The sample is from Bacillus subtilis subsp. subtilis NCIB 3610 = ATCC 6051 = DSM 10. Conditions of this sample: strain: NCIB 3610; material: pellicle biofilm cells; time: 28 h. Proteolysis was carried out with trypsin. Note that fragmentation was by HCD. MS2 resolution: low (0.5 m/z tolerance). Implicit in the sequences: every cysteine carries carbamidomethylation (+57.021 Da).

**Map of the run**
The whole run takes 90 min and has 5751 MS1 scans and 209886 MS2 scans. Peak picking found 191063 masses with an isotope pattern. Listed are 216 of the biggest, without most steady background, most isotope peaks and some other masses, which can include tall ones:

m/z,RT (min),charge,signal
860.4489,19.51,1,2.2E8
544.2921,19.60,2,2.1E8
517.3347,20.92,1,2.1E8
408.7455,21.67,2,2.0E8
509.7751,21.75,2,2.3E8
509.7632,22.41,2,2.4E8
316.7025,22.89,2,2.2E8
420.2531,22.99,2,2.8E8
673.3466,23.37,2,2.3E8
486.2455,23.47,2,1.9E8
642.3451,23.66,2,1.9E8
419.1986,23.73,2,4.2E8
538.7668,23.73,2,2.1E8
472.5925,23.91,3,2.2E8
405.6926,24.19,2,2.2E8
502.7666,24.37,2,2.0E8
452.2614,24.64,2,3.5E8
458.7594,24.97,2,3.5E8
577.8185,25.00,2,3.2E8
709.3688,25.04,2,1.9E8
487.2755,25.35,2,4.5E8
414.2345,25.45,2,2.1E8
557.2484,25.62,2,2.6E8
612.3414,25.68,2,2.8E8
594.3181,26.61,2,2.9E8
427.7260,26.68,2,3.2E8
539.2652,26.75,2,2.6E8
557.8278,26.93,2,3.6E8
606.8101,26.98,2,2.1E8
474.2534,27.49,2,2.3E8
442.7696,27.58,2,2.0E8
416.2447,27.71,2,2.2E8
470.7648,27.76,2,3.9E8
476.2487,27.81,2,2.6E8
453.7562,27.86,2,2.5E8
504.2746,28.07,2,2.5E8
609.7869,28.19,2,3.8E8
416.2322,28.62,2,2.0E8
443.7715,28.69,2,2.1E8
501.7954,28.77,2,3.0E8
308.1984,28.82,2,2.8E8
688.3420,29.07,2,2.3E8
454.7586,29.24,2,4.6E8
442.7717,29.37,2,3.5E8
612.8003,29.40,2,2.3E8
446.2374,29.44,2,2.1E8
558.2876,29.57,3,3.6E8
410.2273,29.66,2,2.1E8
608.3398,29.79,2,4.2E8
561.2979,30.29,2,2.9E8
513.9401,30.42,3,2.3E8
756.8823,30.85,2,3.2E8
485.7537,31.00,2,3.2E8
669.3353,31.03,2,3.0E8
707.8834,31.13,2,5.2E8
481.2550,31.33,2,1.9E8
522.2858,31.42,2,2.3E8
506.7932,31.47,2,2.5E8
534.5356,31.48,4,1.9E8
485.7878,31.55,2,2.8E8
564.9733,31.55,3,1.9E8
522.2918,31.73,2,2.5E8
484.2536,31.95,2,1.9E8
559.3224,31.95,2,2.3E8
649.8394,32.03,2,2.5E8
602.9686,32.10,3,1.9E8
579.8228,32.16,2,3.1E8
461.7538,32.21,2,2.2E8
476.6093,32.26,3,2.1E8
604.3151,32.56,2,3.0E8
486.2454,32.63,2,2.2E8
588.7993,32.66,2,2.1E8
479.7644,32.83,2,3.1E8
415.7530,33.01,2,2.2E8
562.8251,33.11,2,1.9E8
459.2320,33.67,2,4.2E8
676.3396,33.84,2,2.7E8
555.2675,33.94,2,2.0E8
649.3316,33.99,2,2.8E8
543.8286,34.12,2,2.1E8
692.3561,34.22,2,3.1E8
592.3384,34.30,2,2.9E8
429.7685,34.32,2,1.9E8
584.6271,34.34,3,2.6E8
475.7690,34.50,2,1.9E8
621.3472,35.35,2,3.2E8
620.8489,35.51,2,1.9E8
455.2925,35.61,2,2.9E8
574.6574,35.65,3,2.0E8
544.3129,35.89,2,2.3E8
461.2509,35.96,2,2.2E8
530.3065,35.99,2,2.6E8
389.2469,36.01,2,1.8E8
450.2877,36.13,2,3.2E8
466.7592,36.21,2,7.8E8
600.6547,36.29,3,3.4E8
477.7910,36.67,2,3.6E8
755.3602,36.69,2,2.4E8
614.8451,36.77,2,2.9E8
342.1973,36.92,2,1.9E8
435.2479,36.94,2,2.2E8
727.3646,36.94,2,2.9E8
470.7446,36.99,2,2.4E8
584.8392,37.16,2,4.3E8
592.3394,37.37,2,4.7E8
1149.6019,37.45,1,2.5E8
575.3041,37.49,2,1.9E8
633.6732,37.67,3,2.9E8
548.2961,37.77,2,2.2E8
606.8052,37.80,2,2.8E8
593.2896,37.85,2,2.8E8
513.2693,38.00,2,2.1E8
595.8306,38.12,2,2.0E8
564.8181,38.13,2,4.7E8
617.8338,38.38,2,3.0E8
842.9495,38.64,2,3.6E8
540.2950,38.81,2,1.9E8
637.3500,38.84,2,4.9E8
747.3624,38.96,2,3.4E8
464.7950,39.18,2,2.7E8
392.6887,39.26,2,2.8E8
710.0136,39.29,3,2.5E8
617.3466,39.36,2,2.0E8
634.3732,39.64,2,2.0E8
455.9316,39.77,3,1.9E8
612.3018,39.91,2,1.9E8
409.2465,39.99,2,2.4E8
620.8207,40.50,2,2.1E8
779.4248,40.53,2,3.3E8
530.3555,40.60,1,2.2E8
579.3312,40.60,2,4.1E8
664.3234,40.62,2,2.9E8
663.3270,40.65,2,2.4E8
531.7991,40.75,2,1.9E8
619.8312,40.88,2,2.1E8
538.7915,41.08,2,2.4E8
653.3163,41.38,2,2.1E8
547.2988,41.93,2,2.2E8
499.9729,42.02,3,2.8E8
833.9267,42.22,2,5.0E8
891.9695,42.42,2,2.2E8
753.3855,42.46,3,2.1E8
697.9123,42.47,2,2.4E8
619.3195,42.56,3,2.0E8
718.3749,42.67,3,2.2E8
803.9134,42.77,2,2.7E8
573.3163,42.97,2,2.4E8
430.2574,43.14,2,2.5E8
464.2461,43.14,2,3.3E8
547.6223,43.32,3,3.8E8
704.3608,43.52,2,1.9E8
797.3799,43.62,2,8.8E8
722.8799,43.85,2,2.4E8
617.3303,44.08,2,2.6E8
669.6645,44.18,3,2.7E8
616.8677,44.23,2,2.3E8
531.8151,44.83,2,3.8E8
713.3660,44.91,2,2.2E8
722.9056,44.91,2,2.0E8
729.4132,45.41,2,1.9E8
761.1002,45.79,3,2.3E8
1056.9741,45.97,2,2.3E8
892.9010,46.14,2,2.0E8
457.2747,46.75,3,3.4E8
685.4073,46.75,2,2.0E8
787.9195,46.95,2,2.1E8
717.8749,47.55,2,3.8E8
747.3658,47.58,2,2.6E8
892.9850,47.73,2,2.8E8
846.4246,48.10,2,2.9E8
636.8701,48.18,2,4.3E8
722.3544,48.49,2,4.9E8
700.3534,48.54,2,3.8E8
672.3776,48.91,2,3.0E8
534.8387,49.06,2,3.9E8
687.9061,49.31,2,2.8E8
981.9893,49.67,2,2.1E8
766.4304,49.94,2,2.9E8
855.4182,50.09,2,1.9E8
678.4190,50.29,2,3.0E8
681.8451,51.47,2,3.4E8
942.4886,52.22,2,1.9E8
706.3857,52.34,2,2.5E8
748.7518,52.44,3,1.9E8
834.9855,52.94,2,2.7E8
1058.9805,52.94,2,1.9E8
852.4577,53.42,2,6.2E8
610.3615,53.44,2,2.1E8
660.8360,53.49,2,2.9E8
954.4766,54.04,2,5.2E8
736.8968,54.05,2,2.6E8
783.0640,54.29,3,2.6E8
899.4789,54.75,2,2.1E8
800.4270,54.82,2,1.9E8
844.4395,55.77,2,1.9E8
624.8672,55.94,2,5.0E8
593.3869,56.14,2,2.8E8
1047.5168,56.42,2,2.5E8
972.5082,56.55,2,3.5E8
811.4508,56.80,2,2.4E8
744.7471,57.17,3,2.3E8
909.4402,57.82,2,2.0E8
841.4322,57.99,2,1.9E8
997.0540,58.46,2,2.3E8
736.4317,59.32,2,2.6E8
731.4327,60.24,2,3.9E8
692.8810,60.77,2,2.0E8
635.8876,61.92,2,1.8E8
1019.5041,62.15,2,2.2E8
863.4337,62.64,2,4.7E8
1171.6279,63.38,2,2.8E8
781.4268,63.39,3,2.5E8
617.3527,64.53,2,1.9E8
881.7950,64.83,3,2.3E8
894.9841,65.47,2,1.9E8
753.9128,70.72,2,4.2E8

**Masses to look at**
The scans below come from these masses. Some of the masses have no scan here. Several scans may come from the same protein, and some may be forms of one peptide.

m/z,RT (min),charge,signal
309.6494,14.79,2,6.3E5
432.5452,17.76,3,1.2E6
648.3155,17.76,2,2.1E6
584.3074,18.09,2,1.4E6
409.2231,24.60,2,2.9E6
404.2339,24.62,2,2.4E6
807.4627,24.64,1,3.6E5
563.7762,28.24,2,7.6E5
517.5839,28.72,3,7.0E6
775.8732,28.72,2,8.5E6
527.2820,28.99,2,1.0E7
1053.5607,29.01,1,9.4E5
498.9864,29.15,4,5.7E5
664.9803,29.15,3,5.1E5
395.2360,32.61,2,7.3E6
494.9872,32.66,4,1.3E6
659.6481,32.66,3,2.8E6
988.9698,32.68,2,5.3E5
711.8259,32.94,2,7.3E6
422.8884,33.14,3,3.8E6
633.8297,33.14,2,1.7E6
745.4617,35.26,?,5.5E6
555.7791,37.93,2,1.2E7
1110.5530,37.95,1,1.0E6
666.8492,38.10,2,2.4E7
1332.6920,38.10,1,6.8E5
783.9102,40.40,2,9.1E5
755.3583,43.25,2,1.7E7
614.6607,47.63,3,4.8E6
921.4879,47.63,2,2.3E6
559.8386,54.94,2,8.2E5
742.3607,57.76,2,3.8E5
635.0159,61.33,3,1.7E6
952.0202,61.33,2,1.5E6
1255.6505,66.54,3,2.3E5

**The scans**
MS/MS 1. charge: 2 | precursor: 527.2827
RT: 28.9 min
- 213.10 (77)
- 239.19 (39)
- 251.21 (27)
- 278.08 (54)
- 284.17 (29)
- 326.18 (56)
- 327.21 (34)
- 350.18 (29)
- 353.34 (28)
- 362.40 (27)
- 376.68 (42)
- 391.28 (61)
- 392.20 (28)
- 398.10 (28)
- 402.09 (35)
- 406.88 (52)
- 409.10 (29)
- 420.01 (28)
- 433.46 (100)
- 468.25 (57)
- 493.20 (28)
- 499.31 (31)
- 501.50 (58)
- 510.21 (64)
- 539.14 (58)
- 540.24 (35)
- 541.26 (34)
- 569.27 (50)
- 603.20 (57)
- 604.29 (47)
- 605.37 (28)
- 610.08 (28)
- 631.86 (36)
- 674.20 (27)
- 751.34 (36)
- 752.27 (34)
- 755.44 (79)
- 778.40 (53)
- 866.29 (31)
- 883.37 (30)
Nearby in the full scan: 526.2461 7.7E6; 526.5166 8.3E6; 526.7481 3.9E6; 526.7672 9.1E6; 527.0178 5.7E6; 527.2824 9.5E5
Peak labels:
ion	m/z
y4	468.25
y5	569.27
y7	755.44
y8	883.37
Assignment: GIQSVTFSSK, fairly confident, 90%

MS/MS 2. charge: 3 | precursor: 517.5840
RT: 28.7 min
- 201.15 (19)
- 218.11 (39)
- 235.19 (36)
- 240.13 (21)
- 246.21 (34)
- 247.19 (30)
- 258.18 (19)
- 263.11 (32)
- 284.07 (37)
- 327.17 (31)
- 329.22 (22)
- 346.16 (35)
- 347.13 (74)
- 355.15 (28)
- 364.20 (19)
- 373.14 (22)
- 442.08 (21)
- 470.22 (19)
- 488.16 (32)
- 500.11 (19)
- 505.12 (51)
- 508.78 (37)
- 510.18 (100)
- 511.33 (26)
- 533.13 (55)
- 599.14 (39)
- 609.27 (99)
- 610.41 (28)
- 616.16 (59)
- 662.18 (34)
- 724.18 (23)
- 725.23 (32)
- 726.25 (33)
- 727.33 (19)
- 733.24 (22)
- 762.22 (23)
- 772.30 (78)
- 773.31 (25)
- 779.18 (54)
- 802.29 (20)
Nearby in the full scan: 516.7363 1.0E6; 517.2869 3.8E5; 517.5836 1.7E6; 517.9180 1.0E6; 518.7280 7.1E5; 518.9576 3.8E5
Peak labels:
ion	m/z
y2	246.21
y3	347.13
y4	510.18
y5	609.27
y6	772.30
b2	258.18
b3	373.14
b4	488.16
b5	616.16
b6	779.18
y3-H2O	329.22
b2-H2O	240.13
b3-H2O	355.15
b5-NH3	599.14
b6-NH3	762.22
y4 M+1	511.33
y5 M+1	610.41
y6 M+1	773.31
Assignment: KEDDQYYVYTVK, confident, 99%

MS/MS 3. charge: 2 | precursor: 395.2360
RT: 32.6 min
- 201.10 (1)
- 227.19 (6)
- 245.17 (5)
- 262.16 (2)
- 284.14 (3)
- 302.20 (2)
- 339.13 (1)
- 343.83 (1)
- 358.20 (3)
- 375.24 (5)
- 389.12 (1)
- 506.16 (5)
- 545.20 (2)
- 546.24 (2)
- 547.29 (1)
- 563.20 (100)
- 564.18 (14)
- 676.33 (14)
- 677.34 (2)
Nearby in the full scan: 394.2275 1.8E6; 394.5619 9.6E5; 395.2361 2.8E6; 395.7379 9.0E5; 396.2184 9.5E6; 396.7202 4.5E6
Peak labels:
ion	m/z
y2	262.16
y3	375.24
y4	506.16
y5	563.20
y6	676.33
b2	227.19
b3	284.14
y3-NH3	358.20
y5-H2O	545.20
y5-NH3	546.24
y5-NH3 M+1	547.29
y5 M+1	564.18
y6 M+1	677.34
Assignment: LIGMISR, confident, 99%

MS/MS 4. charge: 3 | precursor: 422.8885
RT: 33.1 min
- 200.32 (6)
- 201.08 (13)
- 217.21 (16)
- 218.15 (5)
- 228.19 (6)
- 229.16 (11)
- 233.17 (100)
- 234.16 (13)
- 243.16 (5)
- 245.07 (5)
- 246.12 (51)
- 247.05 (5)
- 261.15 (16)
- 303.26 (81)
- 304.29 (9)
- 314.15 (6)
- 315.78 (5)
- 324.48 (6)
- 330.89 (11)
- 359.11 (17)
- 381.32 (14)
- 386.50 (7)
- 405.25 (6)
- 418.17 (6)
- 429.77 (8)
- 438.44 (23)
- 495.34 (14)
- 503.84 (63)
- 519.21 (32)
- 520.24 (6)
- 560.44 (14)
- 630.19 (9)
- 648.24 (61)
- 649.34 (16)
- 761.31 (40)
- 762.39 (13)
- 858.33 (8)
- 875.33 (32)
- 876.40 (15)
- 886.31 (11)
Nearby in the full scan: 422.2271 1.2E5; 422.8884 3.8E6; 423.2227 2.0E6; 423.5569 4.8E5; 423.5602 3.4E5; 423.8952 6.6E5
Peak labels:
ion	m/z
y2	303.26
y3	418.17
y4	519.21
y5	648.24
y5++	324.48
y6	761.31
y6++	381.32
y7	875.33
y7++	438.44
y8++	503.84
y9++	560.44
b2	261.15
y5-H2O++	315.78
y7-NH3	858.33
b2-H2O	243.16
a2	233.17
y4 M+1	520.24
y5 M+1	649.34
y6 M+1	762.39
y7 M+1	876.40
Assignment: FIMNIETDKR, confident, 99%

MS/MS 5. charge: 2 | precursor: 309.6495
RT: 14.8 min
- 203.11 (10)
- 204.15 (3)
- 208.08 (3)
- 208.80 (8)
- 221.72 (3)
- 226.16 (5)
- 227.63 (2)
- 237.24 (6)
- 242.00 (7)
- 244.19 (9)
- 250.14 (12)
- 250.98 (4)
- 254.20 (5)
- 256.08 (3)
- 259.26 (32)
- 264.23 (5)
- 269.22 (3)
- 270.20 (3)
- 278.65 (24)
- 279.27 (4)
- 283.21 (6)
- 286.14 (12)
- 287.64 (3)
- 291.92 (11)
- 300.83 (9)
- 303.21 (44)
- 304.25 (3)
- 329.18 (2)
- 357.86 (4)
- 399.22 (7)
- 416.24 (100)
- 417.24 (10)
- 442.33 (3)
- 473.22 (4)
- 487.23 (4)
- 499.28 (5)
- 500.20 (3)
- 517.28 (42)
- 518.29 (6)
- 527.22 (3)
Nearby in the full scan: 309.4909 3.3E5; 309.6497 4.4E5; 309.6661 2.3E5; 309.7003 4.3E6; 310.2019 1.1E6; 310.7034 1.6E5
Peak labels: nothing assigned
Assignment: no confident match

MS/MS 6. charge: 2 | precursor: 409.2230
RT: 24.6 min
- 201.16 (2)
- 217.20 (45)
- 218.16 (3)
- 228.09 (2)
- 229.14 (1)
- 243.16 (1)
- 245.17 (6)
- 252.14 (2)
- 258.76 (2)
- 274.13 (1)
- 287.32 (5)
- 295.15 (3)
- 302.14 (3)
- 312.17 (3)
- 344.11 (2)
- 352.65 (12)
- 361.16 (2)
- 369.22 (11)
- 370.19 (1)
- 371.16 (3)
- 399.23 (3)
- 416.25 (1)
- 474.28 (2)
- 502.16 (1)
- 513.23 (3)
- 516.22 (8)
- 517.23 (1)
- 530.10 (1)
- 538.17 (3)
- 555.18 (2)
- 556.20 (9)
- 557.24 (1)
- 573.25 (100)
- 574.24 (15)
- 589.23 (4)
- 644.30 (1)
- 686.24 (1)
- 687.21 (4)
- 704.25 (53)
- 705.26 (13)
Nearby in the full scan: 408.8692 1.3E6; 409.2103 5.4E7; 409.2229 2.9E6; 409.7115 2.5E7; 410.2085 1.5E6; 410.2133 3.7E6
Peak labels:
ion	m/z
y3	361.16
y4	474.28
y5	589.23
y5++	295.15
y6	704.25
y6++	352.65
b5	556.20
y6-NH3	687.21
b5-H2O	538.17
b5 M+1	557.24
y6 M+1	705.26
Assignment: LDDIVSR, leaning, 80%; or something unlisted, doubtful, 20%

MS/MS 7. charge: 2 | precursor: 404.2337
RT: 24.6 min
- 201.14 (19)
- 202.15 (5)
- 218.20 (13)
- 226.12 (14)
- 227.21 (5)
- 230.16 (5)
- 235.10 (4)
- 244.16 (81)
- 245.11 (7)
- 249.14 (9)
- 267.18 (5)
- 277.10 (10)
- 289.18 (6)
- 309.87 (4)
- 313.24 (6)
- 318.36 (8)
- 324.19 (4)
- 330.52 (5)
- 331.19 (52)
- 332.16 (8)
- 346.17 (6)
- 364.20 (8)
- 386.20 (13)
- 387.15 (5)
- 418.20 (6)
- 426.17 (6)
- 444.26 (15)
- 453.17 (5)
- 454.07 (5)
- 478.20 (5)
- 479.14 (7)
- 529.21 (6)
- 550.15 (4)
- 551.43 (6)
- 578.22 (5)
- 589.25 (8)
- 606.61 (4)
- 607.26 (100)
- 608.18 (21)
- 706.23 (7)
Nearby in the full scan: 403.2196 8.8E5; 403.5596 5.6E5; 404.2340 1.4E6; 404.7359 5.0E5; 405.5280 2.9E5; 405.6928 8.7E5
Peak labels:
ion	m/z
y2	244.16
y3	331.19
y4	444.26
y5	607.26
b2	201.14
b3	364.20
y2-H2O	226.12
y3-H2O	313.24
y4-H2O	426.17
y5-H2O	589.25
b3-H2O	346.17
y5 M+1	608.18
Assignment: TVYLSPK, confident, 99%

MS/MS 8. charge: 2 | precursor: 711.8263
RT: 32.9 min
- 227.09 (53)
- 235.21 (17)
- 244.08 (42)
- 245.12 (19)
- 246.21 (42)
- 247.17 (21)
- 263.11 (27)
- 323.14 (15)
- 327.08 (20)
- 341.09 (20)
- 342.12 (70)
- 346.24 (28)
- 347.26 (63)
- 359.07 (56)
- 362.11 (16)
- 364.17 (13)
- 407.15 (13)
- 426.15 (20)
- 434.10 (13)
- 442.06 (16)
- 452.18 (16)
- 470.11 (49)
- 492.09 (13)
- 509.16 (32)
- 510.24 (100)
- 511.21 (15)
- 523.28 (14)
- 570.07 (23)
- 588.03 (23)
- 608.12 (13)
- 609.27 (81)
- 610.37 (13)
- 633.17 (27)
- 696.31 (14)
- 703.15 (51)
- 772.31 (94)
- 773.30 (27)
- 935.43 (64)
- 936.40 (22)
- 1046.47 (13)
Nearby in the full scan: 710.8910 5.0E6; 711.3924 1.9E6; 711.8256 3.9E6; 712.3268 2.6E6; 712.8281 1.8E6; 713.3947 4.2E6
Relative to scan 2, this peptide measures about 128.09 Da lighter. Shared peaks include that scan's y2, y3, y4, y5 and y6.
Peak labels:
ion	m/z
y2	246.21
y3	347.26
y4	510.24
y5	609.27
y6	772.31
y7	935.43
y8-NH3	1046.47
b2-H2O	227.09
b3-H2O	342.12
b4-H2O	470.11
b5-H2O	633.17
precursor-H2O++	703.15
y4 M+1	511.21
y5 M+1	610.37
y6 M+1	773.30
y7 M+1	936.40
Assignment: EDDQYYVYTVK, confident, 99%

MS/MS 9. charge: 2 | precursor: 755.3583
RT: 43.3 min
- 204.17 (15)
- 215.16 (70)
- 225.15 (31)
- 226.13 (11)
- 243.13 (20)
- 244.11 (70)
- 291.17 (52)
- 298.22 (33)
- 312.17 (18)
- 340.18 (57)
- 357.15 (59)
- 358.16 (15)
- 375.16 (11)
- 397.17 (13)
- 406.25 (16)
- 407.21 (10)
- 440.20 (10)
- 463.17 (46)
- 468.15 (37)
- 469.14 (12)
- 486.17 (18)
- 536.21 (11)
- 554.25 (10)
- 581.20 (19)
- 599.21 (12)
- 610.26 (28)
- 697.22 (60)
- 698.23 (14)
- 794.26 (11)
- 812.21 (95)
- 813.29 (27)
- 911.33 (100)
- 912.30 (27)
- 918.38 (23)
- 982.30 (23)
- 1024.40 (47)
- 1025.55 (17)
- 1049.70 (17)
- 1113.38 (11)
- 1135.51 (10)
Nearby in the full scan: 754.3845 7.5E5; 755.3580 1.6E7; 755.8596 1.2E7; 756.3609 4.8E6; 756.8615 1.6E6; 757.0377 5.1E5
Peak labels:
ion	m/z
y2	204.17
y3	291.17
y4	406.25
y5	463.17
y6	610.26
y7	697.22
y8	812.21
y9	911.33
y10	1024.40
b2	243.13
b3	358.16
b4	486.17
b5	599.21
y8-H2O	794.26
y11-NH3	1135.51
b2-H2O	225.15
b4-H2O	468.15
b5-H2O	581.20
a2	215.16
b3-H2O or y7-H2O++	340.18
y9 M+1	912.30
y10 M+1	1025.55
Assignment: ELDQLVDSFGDSGK, confident, 99%

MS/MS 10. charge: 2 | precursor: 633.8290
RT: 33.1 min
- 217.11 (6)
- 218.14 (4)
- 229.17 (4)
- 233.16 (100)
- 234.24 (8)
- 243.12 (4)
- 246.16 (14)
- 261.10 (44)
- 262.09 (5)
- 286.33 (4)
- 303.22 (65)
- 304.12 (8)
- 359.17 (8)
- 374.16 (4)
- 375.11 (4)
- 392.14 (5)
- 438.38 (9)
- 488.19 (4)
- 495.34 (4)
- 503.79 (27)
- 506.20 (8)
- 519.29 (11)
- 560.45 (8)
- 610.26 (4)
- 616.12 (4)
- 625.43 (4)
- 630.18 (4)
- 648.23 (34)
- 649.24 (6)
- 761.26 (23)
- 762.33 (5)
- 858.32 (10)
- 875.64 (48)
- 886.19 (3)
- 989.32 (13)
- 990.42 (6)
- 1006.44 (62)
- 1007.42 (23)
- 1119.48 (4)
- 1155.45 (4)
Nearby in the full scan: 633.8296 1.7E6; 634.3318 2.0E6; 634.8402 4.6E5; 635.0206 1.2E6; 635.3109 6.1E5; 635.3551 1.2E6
The same neutral mass as scan 4, in a different charge state and at about the same time. The peaks in common include scan 4's y2, y4, y5, y6, y7, y7++, y8++ and y9++.
Peak labels:
ion	m/z
y2	303.22
y4	519.29
y5	648.23
y6	761.26
y7	875.64
y7++	438.38
y8	1006.44
y8++	503.79
y9	1119.48
y9++	560.45
b2	261.10
b3	392.14
b4	506.20
y5-H2O	630.18
y7-NH3	858.32
y8-NH3	989.32
b2-H2O	243.12
b3-H2O	374.16
b4-H2O	488.19
a2	233.16
y5 M+1	649.24
y6 M+1	762.33
y8-NH3 M+1	990.42
y8 M+1	1007.42
Assignment: FIMNIETDKR, confident, 99%

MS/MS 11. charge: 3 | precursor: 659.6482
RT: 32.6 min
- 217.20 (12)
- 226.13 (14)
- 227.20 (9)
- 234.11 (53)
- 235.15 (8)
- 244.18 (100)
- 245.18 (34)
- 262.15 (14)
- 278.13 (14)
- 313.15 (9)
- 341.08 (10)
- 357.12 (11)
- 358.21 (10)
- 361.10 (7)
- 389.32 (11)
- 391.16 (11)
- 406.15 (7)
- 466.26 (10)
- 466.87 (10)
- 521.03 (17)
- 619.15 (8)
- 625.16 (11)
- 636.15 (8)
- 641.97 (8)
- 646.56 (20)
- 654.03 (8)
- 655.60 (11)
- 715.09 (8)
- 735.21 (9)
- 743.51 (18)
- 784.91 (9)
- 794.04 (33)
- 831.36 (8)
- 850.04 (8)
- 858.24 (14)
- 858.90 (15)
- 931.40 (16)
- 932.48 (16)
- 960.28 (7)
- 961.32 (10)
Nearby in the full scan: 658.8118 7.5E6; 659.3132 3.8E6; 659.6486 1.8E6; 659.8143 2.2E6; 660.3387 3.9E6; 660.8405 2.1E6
Peak labels:
ion	m/z
y2	278.13
y3	406.15
y5	636.15
y6	735.21
y8	931.40
y8++	466.26
y11++	646.56
y12++	715.09
y13++	743.51
y14++	794.04
y15++	858.90
b2	262.15
b3	391.16
y5-NH3	619.15
y14-H2O++	784.91
b2-H2O	244.18
a2	234.11
precursor-H2O+++	654.03
Assignment: NFETGHGRFPVVDDQMK, confident, 99%

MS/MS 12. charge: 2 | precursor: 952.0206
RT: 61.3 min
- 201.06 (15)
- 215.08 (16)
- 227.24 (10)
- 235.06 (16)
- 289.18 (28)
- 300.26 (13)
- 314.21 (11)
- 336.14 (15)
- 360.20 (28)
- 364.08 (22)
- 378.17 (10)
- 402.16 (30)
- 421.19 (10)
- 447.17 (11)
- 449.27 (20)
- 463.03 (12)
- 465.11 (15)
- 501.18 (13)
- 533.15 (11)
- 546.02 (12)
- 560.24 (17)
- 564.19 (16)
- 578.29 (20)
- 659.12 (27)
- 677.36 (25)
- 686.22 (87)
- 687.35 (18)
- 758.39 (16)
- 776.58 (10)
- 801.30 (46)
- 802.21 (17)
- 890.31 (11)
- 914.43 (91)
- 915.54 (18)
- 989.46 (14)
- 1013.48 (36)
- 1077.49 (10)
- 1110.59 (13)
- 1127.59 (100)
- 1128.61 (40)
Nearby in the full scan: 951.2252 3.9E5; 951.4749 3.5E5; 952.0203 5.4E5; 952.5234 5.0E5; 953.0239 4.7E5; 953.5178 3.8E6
Peak labels:
ion	m/z
y3	289.18
y4	402.16
y5	501.18
y7	686.22
y8	801.30
y9	914.43
y10	1013.48
y11	1127.59
y11++	564.19
b2	215.08
b3	378.17
b4	449.27
b5	578.29
b6	677.36
b7	776.58
b8	890.31
b9	989.46
y11-NH3	1110.59
b3-H2O	360.20
b5-H2O	560.24
b6-H2O	659.12
b7-H2O	758.39
a4	421.19
y7 M+1	687.35
y8 M+1	802.21
y9 M+1	915.54
y11 M+1	1128.61
Assignment: LTYAEVVNVIDGQVLGGR, confident, 99%

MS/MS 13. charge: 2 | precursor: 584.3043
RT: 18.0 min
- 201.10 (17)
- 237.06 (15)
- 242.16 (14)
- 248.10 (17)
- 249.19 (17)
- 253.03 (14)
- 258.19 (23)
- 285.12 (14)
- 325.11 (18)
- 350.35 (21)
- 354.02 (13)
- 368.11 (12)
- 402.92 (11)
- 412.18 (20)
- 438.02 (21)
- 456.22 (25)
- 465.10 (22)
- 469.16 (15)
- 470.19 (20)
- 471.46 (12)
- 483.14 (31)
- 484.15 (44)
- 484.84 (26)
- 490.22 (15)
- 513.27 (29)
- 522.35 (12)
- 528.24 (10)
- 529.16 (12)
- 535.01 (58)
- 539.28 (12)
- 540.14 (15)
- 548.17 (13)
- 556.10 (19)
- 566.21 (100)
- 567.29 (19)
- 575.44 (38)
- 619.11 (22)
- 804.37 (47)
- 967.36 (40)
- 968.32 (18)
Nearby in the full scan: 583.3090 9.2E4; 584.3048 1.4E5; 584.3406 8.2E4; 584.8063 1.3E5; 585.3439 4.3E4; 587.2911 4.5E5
Peak labels:
ion	m/z
y4	490.22
y5	619.11
y7	804.37
y8	967.36
y8++	484.15
y9++	535.01
b2	201.10
y7++ or b4-H2O	402.92
precursor-H2O++	575.44
y8 M+1	968.32
Assignment: VTYGKEEVSR, confident, 99%

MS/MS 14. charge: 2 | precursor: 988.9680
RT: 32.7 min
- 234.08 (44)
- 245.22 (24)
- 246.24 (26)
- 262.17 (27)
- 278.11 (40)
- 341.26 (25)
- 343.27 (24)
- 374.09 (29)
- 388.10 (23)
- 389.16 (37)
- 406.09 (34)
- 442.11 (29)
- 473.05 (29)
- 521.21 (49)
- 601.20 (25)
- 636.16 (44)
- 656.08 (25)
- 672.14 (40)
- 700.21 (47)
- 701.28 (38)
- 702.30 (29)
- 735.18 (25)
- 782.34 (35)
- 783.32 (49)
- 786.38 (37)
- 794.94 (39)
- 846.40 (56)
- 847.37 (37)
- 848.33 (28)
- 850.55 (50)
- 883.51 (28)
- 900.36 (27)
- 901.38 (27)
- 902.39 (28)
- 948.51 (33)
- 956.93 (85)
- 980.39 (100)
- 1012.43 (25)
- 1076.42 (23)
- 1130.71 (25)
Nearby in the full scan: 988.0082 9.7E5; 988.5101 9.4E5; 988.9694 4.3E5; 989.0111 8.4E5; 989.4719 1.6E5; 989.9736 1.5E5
The same neutral mass as scan 11, in a different charge state and at about the same time. Recurring here: that scan's b2, y2, y3, y5 and y6.
Peak labels:
ion	m/z
y2	278.11
y3	406.09
y4	521.21
y5	636.16
y6	735.18
b2	262.17
b14++	786.38
b15++	850.55
y3-H2O	388.10
b2-NH3	245.22
b3-NH3	374.09
a2	234.08
Assignment: NFETGHGRFPVVDDQMK, fairly confident, 90%

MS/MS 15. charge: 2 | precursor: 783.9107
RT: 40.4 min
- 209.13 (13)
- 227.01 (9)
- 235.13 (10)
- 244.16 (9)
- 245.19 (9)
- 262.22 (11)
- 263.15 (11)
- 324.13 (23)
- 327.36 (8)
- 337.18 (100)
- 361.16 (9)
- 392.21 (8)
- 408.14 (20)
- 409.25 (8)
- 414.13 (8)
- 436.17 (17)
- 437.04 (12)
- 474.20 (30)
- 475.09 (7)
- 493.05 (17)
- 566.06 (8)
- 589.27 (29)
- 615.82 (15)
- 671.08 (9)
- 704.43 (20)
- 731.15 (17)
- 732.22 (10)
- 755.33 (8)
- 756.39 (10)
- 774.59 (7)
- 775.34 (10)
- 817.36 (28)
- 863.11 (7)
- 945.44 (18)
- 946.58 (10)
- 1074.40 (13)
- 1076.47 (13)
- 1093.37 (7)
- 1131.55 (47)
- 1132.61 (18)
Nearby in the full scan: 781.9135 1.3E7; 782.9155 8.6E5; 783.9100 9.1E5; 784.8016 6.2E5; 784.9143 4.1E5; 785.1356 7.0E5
Peak labels:
ion	m/z
y2	262.22
y3	361.16
y4	474.20
y5	589.27
y6	704.43
y7	817.36
y8	945.44
y9	1074.40
y10	1131.55
y11++	615.82
b2	209.13
b3	337.18
b4	436.17
b5	493.05
b8	863.11
b10	1093.37
y2-H2O	244.16
b10-NH3	1076.47
a4	408.14
y8 M+1	946.58
y10 M+1	1132.61
Assignment: [Gln->pyro-Glu]-QPQVGEKLDDIVSR, confident, 99%

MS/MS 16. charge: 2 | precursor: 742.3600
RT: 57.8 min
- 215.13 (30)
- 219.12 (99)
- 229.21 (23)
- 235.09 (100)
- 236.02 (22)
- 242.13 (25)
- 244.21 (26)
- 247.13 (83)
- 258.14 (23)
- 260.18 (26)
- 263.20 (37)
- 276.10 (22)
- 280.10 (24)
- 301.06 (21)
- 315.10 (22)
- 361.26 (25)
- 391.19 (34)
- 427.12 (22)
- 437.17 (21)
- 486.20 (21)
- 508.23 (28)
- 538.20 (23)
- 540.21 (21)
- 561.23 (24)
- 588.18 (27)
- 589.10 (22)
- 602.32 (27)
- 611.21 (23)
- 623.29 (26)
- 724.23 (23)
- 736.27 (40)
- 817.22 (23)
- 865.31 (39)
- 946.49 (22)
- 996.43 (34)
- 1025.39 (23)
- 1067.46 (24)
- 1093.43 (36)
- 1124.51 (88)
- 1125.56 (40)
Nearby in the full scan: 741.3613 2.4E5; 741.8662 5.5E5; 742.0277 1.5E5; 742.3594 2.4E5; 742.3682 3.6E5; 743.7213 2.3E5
Peak labels:
ion	m/z
y3	437.17
y4	508.23
y5	623.29
y6	736.27
y7	865.31
y8	996.43
y9	1067.46
y10	1124.51
b2	247.13
b2-H2O	229.21
a2	219.12
y10 M+1	1125.56
Assignment: FVIGAMELDAMMR, confident, 99%

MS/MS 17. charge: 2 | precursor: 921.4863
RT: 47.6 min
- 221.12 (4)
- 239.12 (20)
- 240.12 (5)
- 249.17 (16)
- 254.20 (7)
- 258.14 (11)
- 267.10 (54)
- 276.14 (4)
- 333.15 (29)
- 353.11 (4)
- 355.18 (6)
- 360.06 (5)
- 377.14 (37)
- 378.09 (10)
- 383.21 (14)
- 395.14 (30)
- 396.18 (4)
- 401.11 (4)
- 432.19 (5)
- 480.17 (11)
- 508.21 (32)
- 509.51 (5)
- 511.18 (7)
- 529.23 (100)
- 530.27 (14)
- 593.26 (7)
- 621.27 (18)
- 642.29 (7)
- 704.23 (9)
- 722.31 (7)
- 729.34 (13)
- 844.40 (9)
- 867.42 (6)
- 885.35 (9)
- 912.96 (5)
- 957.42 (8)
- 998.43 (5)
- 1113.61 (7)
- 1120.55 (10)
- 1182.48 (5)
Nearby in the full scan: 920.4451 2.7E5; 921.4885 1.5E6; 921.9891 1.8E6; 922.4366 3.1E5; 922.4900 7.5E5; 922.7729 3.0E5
Peak labels:
ion	m/z
y2	276.14
y3	333.15
y4	432.19
y5	529.23
y6	642.29
y7	729.34
y8	844.40
y9	957.42
y10	1120.55
b2	267.10
b3	395.14
b4	508.21
b5	621.27
b6	722.31
b7	885.35
b8	998.43
b9	1113.61
y2-H2O	258.14
y5-H2O	511.18
b2-H2O	249.17
b3-H2O	377.14
b6-H2O	704.23
b7-H2O	867.42
b10-H2O	1182.48
a2	239.12
a4	480.17
a5	593.26
b3 M+1	396.18
y5 M+1	530.27
Assignment: HEQILTYIDSLPVGEK, confident, 99%

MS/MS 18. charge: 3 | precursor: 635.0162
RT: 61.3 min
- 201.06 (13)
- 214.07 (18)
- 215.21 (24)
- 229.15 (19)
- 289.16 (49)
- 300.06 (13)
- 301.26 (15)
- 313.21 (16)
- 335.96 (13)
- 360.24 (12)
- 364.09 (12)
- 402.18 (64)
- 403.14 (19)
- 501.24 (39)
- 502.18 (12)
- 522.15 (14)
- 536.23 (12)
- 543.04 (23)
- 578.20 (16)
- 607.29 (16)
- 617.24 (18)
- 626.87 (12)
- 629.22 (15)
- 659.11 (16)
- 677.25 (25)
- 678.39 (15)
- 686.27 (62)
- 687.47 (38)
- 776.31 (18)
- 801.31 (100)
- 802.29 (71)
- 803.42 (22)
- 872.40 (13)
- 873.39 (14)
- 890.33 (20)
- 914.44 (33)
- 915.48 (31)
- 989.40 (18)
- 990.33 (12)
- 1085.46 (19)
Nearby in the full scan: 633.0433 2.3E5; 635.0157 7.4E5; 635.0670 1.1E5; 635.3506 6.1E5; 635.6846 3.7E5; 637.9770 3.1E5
The same neutral mass as scan 12, in a different charge state and at about the same time. Shared peaks include that scan's b8, b9, y3, y4, y5, y7, y8 and y9.
Peak labels:
ion	m/z
y3	289.16
y4	402.18
y5	501.24
y7	686.27
y8	801.31
y9	914.44
b5	578.20
b6	677.25
b7	776.31
b8	890.33
b9	989.40
y2-H2O	214.07
b8-H2O	872.40
b8-NH3	873.39
b10-NH3	1085.46
y4 M+1	403.14
y5 M+1	502.18
b9 M+1	990.33
Assignment: LTYAEVVNVIDGQVLGGR, confident, 99%

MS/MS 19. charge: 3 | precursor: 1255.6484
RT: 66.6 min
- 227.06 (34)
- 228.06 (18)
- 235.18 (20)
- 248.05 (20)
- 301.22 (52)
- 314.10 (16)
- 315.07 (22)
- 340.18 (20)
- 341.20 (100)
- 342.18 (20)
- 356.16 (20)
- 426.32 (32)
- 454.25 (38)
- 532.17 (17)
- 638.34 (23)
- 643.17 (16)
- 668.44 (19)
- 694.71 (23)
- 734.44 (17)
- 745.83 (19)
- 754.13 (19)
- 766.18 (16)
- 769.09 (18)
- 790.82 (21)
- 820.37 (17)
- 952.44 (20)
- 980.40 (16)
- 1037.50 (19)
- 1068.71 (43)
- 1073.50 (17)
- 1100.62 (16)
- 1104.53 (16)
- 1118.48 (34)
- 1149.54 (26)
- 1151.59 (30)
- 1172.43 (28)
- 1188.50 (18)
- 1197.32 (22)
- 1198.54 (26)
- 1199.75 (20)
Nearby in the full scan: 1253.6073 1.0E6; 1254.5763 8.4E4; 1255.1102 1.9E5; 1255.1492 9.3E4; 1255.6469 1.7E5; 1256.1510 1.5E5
Peak labels: nothing assigned
Assignment: no confident match

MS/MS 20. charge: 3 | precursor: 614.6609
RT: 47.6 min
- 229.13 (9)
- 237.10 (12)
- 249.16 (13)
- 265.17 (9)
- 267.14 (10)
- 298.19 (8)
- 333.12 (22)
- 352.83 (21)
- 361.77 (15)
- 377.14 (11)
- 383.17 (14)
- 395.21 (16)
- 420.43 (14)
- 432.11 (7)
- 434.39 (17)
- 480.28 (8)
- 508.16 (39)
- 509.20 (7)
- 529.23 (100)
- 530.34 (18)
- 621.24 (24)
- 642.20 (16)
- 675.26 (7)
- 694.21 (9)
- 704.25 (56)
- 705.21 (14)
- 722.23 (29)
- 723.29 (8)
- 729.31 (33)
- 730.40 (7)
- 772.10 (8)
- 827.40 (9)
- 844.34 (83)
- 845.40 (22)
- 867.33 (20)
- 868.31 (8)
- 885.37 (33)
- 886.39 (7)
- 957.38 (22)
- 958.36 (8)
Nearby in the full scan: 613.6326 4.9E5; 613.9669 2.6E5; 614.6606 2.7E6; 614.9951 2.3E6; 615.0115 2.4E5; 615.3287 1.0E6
Same neutral mass as scan 17, in a different charge state and at about the same time. The peaks in common include that scan's b7, y3, y4, y5, y6, y7, y8 and y9.
Peak labels:
ion	m/z
y3	333.12
y4	432.11
y5	529.23
y5++	265.17
y6	642.20
y7	729.31
y8	844.34
y9	957.38
b2	267.14
b3	395.21
b4	508.16
b5	621.24
b6	722.23
b6++	361.77
b7	885.37
b3-H2O	377.14
b6-H2O	704.25
b7-H2O	867.33
a4	480.28
b4 M+1	509.20
y5 M+1	530.34
b6-H2O M+1	705.21
b6 M+1	723.29
y7 M+1	730.40
y8 M+1	845.40
b7 M+1	886.39
y9 M+1	958.36
Assignment: HEQILTYIDSLPVGEK, confident, 99%

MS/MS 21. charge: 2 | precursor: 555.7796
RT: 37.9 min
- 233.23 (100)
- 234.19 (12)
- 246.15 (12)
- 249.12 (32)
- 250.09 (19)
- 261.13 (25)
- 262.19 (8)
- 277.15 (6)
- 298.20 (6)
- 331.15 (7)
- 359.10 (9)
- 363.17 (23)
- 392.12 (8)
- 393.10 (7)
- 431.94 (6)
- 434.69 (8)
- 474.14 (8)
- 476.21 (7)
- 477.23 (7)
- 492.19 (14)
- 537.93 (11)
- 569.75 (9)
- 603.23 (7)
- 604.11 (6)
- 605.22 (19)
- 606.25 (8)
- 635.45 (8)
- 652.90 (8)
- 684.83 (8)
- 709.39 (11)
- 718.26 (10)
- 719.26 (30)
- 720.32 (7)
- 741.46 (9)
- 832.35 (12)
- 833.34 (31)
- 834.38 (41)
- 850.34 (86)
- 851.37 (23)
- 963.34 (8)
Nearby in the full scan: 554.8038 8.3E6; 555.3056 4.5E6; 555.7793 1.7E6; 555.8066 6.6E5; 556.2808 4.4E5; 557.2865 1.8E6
Relative to scan 10, this peptide measures about 156.10 Da lighter. Recurring here: scan 10's b2 and b3. Shifted by that mass: scan 10's y4 to 363.17 (y3 here), y5 to 492.19 (y4 here), y6 to 605.22 (y5 here), y7 to 719.26 (y6 here), y8 to 850.34 (y7 here).
Peak labels:
ion	m/z
y3	363.17
y4	492.19
y5	605.22
y6	719.26
y7	850.34
y8	963.34
b2	261.13
b3	392.12
y4-H2O	474.14
y7-NH3	833.34
a2	233.23
b7-NH3 or y7-H2O	832.35
y5 M+1	606.25
y7 M+1	851.37
Assignment: FIMNIETDK, confident, 99%

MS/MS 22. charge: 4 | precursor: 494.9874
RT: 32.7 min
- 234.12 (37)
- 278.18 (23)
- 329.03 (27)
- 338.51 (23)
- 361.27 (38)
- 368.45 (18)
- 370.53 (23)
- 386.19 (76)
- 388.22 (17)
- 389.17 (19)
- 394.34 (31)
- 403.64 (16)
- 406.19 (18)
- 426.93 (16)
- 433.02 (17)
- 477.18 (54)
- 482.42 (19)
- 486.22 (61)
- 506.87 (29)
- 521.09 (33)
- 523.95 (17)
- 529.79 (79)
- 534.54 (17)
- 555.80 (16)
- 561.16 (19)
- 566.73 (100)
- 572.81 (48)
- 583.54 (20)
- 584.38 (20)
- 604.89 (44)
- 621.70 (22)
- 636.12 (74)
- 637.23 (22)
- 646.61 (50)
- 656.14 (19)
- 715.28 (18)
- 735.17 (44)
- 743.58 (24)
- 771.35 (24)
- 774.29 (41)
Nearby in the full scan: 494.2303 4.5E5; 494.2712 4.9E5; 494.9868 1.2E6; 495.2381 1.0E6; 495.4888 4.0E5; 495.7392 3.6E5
The same neutral mass as scan 14, in a different charge state and at about the same time. The peaks in common include scan 14's y2, y3, y4, y5 and y6.
Peak labels:
ion	m/z
y2	278.18
y3	406.19
y4	521.09
y5	636.12
y6	735.17
y11++	646.61
y12+++	477.18
y13++	743.58
y14+++	529.79
b13+++	486.22
a2	234.12
b11++ or y16+++	621.70
y12++ or a7	715.28
y5 M+1	637.23
Assignment: NFETGHGRFPVVDDQMK, confident, 99%

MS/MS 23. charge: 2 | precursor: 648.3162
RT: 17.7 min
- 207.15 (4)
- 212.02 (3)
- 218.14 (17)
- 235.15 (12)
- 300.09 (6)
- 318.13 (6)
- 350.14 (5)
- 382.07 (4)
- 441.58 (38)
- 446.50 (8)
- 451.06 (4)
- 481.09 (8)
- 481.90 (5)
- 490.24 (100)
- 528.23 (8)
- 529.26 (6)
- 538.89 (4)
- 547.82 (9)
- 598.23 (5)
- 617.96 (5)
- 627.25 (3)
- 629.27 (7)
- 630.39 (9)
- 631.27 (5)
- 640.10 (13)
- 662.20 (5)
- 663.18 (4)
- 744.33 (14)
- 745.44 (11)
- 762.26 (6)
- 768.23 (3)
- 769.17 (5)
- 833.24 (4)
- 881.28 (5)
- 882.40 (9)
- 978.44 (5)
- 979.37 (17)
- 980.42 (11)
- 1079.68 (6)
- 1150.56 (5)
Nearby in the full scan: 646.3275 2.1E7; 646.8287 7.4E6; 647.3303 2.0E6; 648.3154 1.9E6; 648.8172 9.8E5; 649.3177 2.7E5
Peak labels:
ion	m/z
y2	218.14
y5	528.23
y6	629.27
y7	744.33
y8	881.28
y8++	441.58
y9	978.44
b3	318.13
b7	768.23
b9	979.37
b3-H2O	300.09
y9++ or b9++	490.24
precursor-NH3++	640.10
b9 M+1	980.42
Assignment: TTDPHDTPNVAK, confident, 99%

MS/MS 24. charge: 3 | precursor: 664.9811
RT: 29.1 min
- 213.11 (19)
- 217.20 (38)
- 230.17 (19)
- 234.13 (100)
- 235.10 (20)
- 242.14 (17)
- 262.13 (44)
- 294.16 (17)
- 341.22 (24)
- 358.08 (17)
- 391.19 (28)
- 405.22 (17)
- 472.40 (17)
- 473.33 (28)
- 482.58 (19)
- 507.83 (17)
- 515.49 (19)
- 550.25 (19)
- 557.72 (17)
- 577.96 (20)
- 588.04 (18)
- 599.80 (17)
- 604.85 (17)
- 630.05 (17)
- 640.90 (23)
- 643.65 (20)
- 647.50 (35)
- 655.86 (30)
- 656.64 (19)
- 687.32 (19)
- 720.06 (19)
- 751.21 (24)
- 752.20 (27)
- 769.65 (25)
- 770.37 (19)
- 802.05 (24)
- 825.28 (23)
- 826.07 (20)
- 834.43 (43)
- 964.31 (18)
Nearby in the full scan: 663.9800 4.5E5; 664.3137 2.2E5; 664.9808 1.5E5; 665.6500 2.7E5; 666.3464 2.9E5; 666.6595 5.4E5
Against scan 11, the neutral mass is about 16.00 Da heavier. The peaks in common include that scan's b2 and b3. Moved by the same mass, divided by the ion's charge: scan 11's y2 to 294.16, y6 to 751.21, y14++ to 802.05.
Peak labels:
ion	m/z
y2	294.16
y6	751.21
y12+++	482.58
y14++	802.05
b2	262.13
b3	391.19
y3-NH3	405.22
b13-H2O++	720.06
a2	234.13
Assignment: NFETGHGRFPVVDDQM[Oxidation]K, fairly confident, 85%; or something unlisted, doubtful, 15%

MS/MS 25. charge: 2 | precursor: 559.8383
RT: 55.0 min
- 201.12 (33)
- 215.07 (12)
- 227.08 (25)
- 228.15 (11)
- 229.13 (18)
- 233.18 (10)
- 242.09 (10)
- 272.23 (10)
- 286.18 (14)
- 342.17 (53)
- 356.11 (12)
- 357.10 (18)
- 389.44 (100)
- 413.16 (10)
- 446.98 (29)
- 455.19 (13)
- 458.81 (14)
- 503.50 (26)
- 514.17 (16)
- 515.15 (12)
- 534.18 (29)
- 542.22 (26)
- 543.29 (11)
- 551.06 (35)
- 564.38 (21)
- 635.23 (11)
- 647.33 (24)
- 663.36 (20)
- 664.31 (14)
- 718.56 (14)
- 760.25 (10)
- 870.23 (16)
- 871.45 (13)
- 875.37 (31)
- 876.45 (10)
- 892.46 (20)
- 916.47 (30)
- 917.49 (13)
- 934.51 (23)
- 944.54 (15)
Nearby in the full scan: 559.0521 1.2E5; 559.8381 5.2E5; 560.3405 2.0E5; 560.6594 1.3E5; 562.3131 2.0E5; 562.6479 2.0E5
Peak labels:
ion	m/z
y5	635.23
y8	892.46
y8++	446.98
y9++	503.50
b2	227.08
b3	356.11
precursor-H2O++	551.06
Assignment: ILEAGRKFGK, fairly confident, 90%

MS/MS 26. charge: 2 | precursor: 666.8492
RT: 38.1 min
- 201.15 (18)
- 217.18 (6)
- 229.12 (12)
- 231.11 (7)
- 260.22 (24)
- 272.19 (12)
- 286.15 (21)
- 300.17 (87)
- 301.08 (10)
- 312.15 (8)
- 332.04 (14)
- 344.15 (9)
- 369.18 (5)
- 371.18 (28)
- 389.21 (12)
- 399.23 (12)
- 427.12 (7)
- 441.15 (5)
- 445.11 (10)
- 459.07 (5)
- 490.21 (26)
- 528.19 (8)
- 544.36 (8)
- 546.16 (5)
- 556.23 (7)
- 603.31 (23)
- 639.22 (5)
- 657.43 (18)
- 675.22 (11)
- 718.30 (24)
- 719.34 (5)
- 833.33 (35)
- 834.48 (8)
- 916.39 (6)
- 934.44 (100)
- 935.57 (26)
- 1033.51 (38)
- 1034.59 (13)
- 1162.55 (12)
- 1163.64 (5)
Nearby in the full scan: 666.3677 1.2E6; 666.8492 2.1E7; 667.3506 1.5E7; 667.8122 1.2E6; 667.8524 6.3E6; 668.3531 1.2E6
Peak labels:
ion	m/z
y2	260.22
y3	389.21
y4	490.21
y5	603.31
y6	718.30
y7	833.33
y8	934.44
y9	1033.51
y10	1162.55
b3	300.17
b4	399.23
a3	272.19
a4 or y3-H2O	371.18
y6 M+1	719.34
y7 M+1	834.48
y8 M+1	935.57
y9 M+1	1034.59
y10 M+1	1163.64
Assignment: IGEVTDDLTEIK, confident, 99%

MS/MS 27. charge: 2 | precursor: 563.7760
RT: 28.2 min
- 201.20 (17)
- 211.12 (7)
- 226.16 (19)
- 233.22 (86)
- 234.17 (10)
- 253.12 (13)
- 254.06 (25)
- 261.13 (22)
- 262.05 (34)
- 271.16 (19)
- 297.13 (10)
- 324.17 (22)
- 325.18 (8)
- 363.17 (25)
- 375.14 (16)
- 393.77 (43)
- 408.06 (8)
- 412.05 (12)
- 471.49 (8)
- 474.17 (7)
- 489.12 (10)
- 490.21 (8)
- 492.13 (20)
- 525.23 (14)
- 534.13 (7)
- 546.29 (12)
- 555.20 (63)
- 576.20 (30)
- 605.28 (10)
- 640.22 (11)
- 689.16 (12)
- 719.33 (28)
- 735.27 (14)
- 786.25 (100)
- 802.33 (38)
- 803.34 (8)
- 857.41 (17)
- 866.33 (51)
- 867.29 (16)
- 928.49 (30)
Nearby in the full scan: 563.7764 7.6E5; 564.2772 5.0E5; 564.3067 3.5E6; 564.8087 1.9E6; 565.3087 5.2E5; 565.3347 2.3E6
Relative to scan 21, the neutral mass is about 15.99 Da heavier. Shared peaks include scan 21's b2, y3, y4, y5 and y6. Shifted by that mass: that scan's b3 to 408.06, y7 to 866.33.
Peak labels:
ion	m/z
y2	262.05
y3	363.17
y4	492.13
y5	605.28
y6	719.33
y7	866.33
b2	261.13
b3	408.06
y4-H2O	474.17
a2	233.22
precursor-H2O++	555.20
y7 M+1	867.29
Assignment: FIM[Oxidation]NIETDK, confident, 99%

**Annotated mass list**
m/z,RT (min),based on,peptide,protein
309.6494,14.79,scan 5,unassigned,-
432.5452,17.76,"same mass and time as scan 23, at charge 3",TTDPHDTPNVAK,ftsX
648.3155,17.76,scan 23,TTDPHDTPNVAK,ftsX
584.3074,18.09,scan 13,VTYGKEEVSR,ftsX
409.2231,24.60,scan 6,LDDIVSR (uncertain),"ytoI, if the peptide is right"
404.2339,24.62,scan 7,TVYLSPK,ytoI
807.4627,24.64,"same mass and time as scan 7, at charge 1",TVYLSPK,ytoI
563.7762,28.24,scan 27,FIM[Oxidation]NIETDK,yknX
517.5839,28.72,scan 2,KEDDQYYVYTVK,yknX
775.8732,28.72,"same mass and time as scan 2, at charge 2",KEDDQYYVYTVK,yknX
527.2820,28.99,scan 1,GIQSVTFSSK,ftsX
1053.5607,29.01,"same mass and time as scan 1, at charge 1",GIQSVTFSSK,ftsX
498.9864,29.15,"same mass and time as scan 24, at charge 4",NFETGHGRFPVVDDQM[Oxidation]K,ytoI
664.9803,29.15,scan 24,NFETGHGRFPVVDDQM[Oxidation]K,ytoI
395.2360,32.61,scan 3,LIGMISR,ytoI
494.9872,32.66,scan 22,NFETGHGRFPVVDDQMK,ytoI
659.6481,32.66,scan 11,NFETGHGRFPVVDDQMK,ytoI
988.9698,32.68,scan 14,NFETGHGRFPVVDDQMK,ytoI
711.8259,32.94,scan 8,EDDQYYVYTVK,yknX
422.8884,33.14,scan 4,FIMNIETDKR,yknX
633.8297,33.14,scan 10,FIMNIETDKR,yknX
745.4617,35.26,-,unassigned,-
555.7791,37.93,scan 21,FIMNIETDK,yknX
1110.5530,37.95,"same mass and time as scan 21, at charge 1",FIMNIETDK,yknX
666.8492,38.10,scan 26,IGEVTDDLTEIK,yknX
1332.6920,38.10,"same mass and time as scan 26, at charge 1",IGEVTDDLTEIK,yknX
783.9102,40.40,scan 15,[Gln->pyro-Glu]-QPQVGEKLDDIVSR,ytoI
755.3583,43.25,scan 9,ELDQLVDSFGDSGK,ftsX
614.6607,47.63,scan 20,HEQILTYIDSLPVGEK,ytoI
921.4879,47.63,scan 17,HEQILTYIDSLPVGEK,ytoI
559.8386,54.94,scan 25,ILEAGRKFGK,ytoI
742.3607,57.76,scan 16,FVIGAMELDAMMR,ytoI
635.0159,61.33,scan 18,LTYAEVVNVIDGQVLGGR,ytoI
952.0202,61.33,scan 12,LTYAEVVNVIDGQVLGGR,ytoI
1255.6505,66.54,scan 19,unassigned,-

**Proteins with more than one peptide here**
- Scans 1, 9, 13 and 23: 4 peptides of Cell division protein FtsX (ftsX, O34876). These scans cover residues 85-94, 97-110, 129-140 and 151-160 of its 296 residues.
- Scans 2, 4, 8, 10, 21, 26 and 27: 5 peptides of Putative efflux system component YknX (yknX, O31710). These scans cover residues 298-307, 319-330 and 341-352 of its 377 residues.
- Scans 3, 7, 11, 12, 14, 15, 16, 17, 18, 20, 22, 24 and 25: 8 peptides of Uncharacterized protein YtoI (ytoI, O34921). These scans cover residues 5-20, 72-89, 99-111, 201-207, 217-233, 293-299, 312-325 and 405-414 of its 439 residues. Scan 6 may belong here too.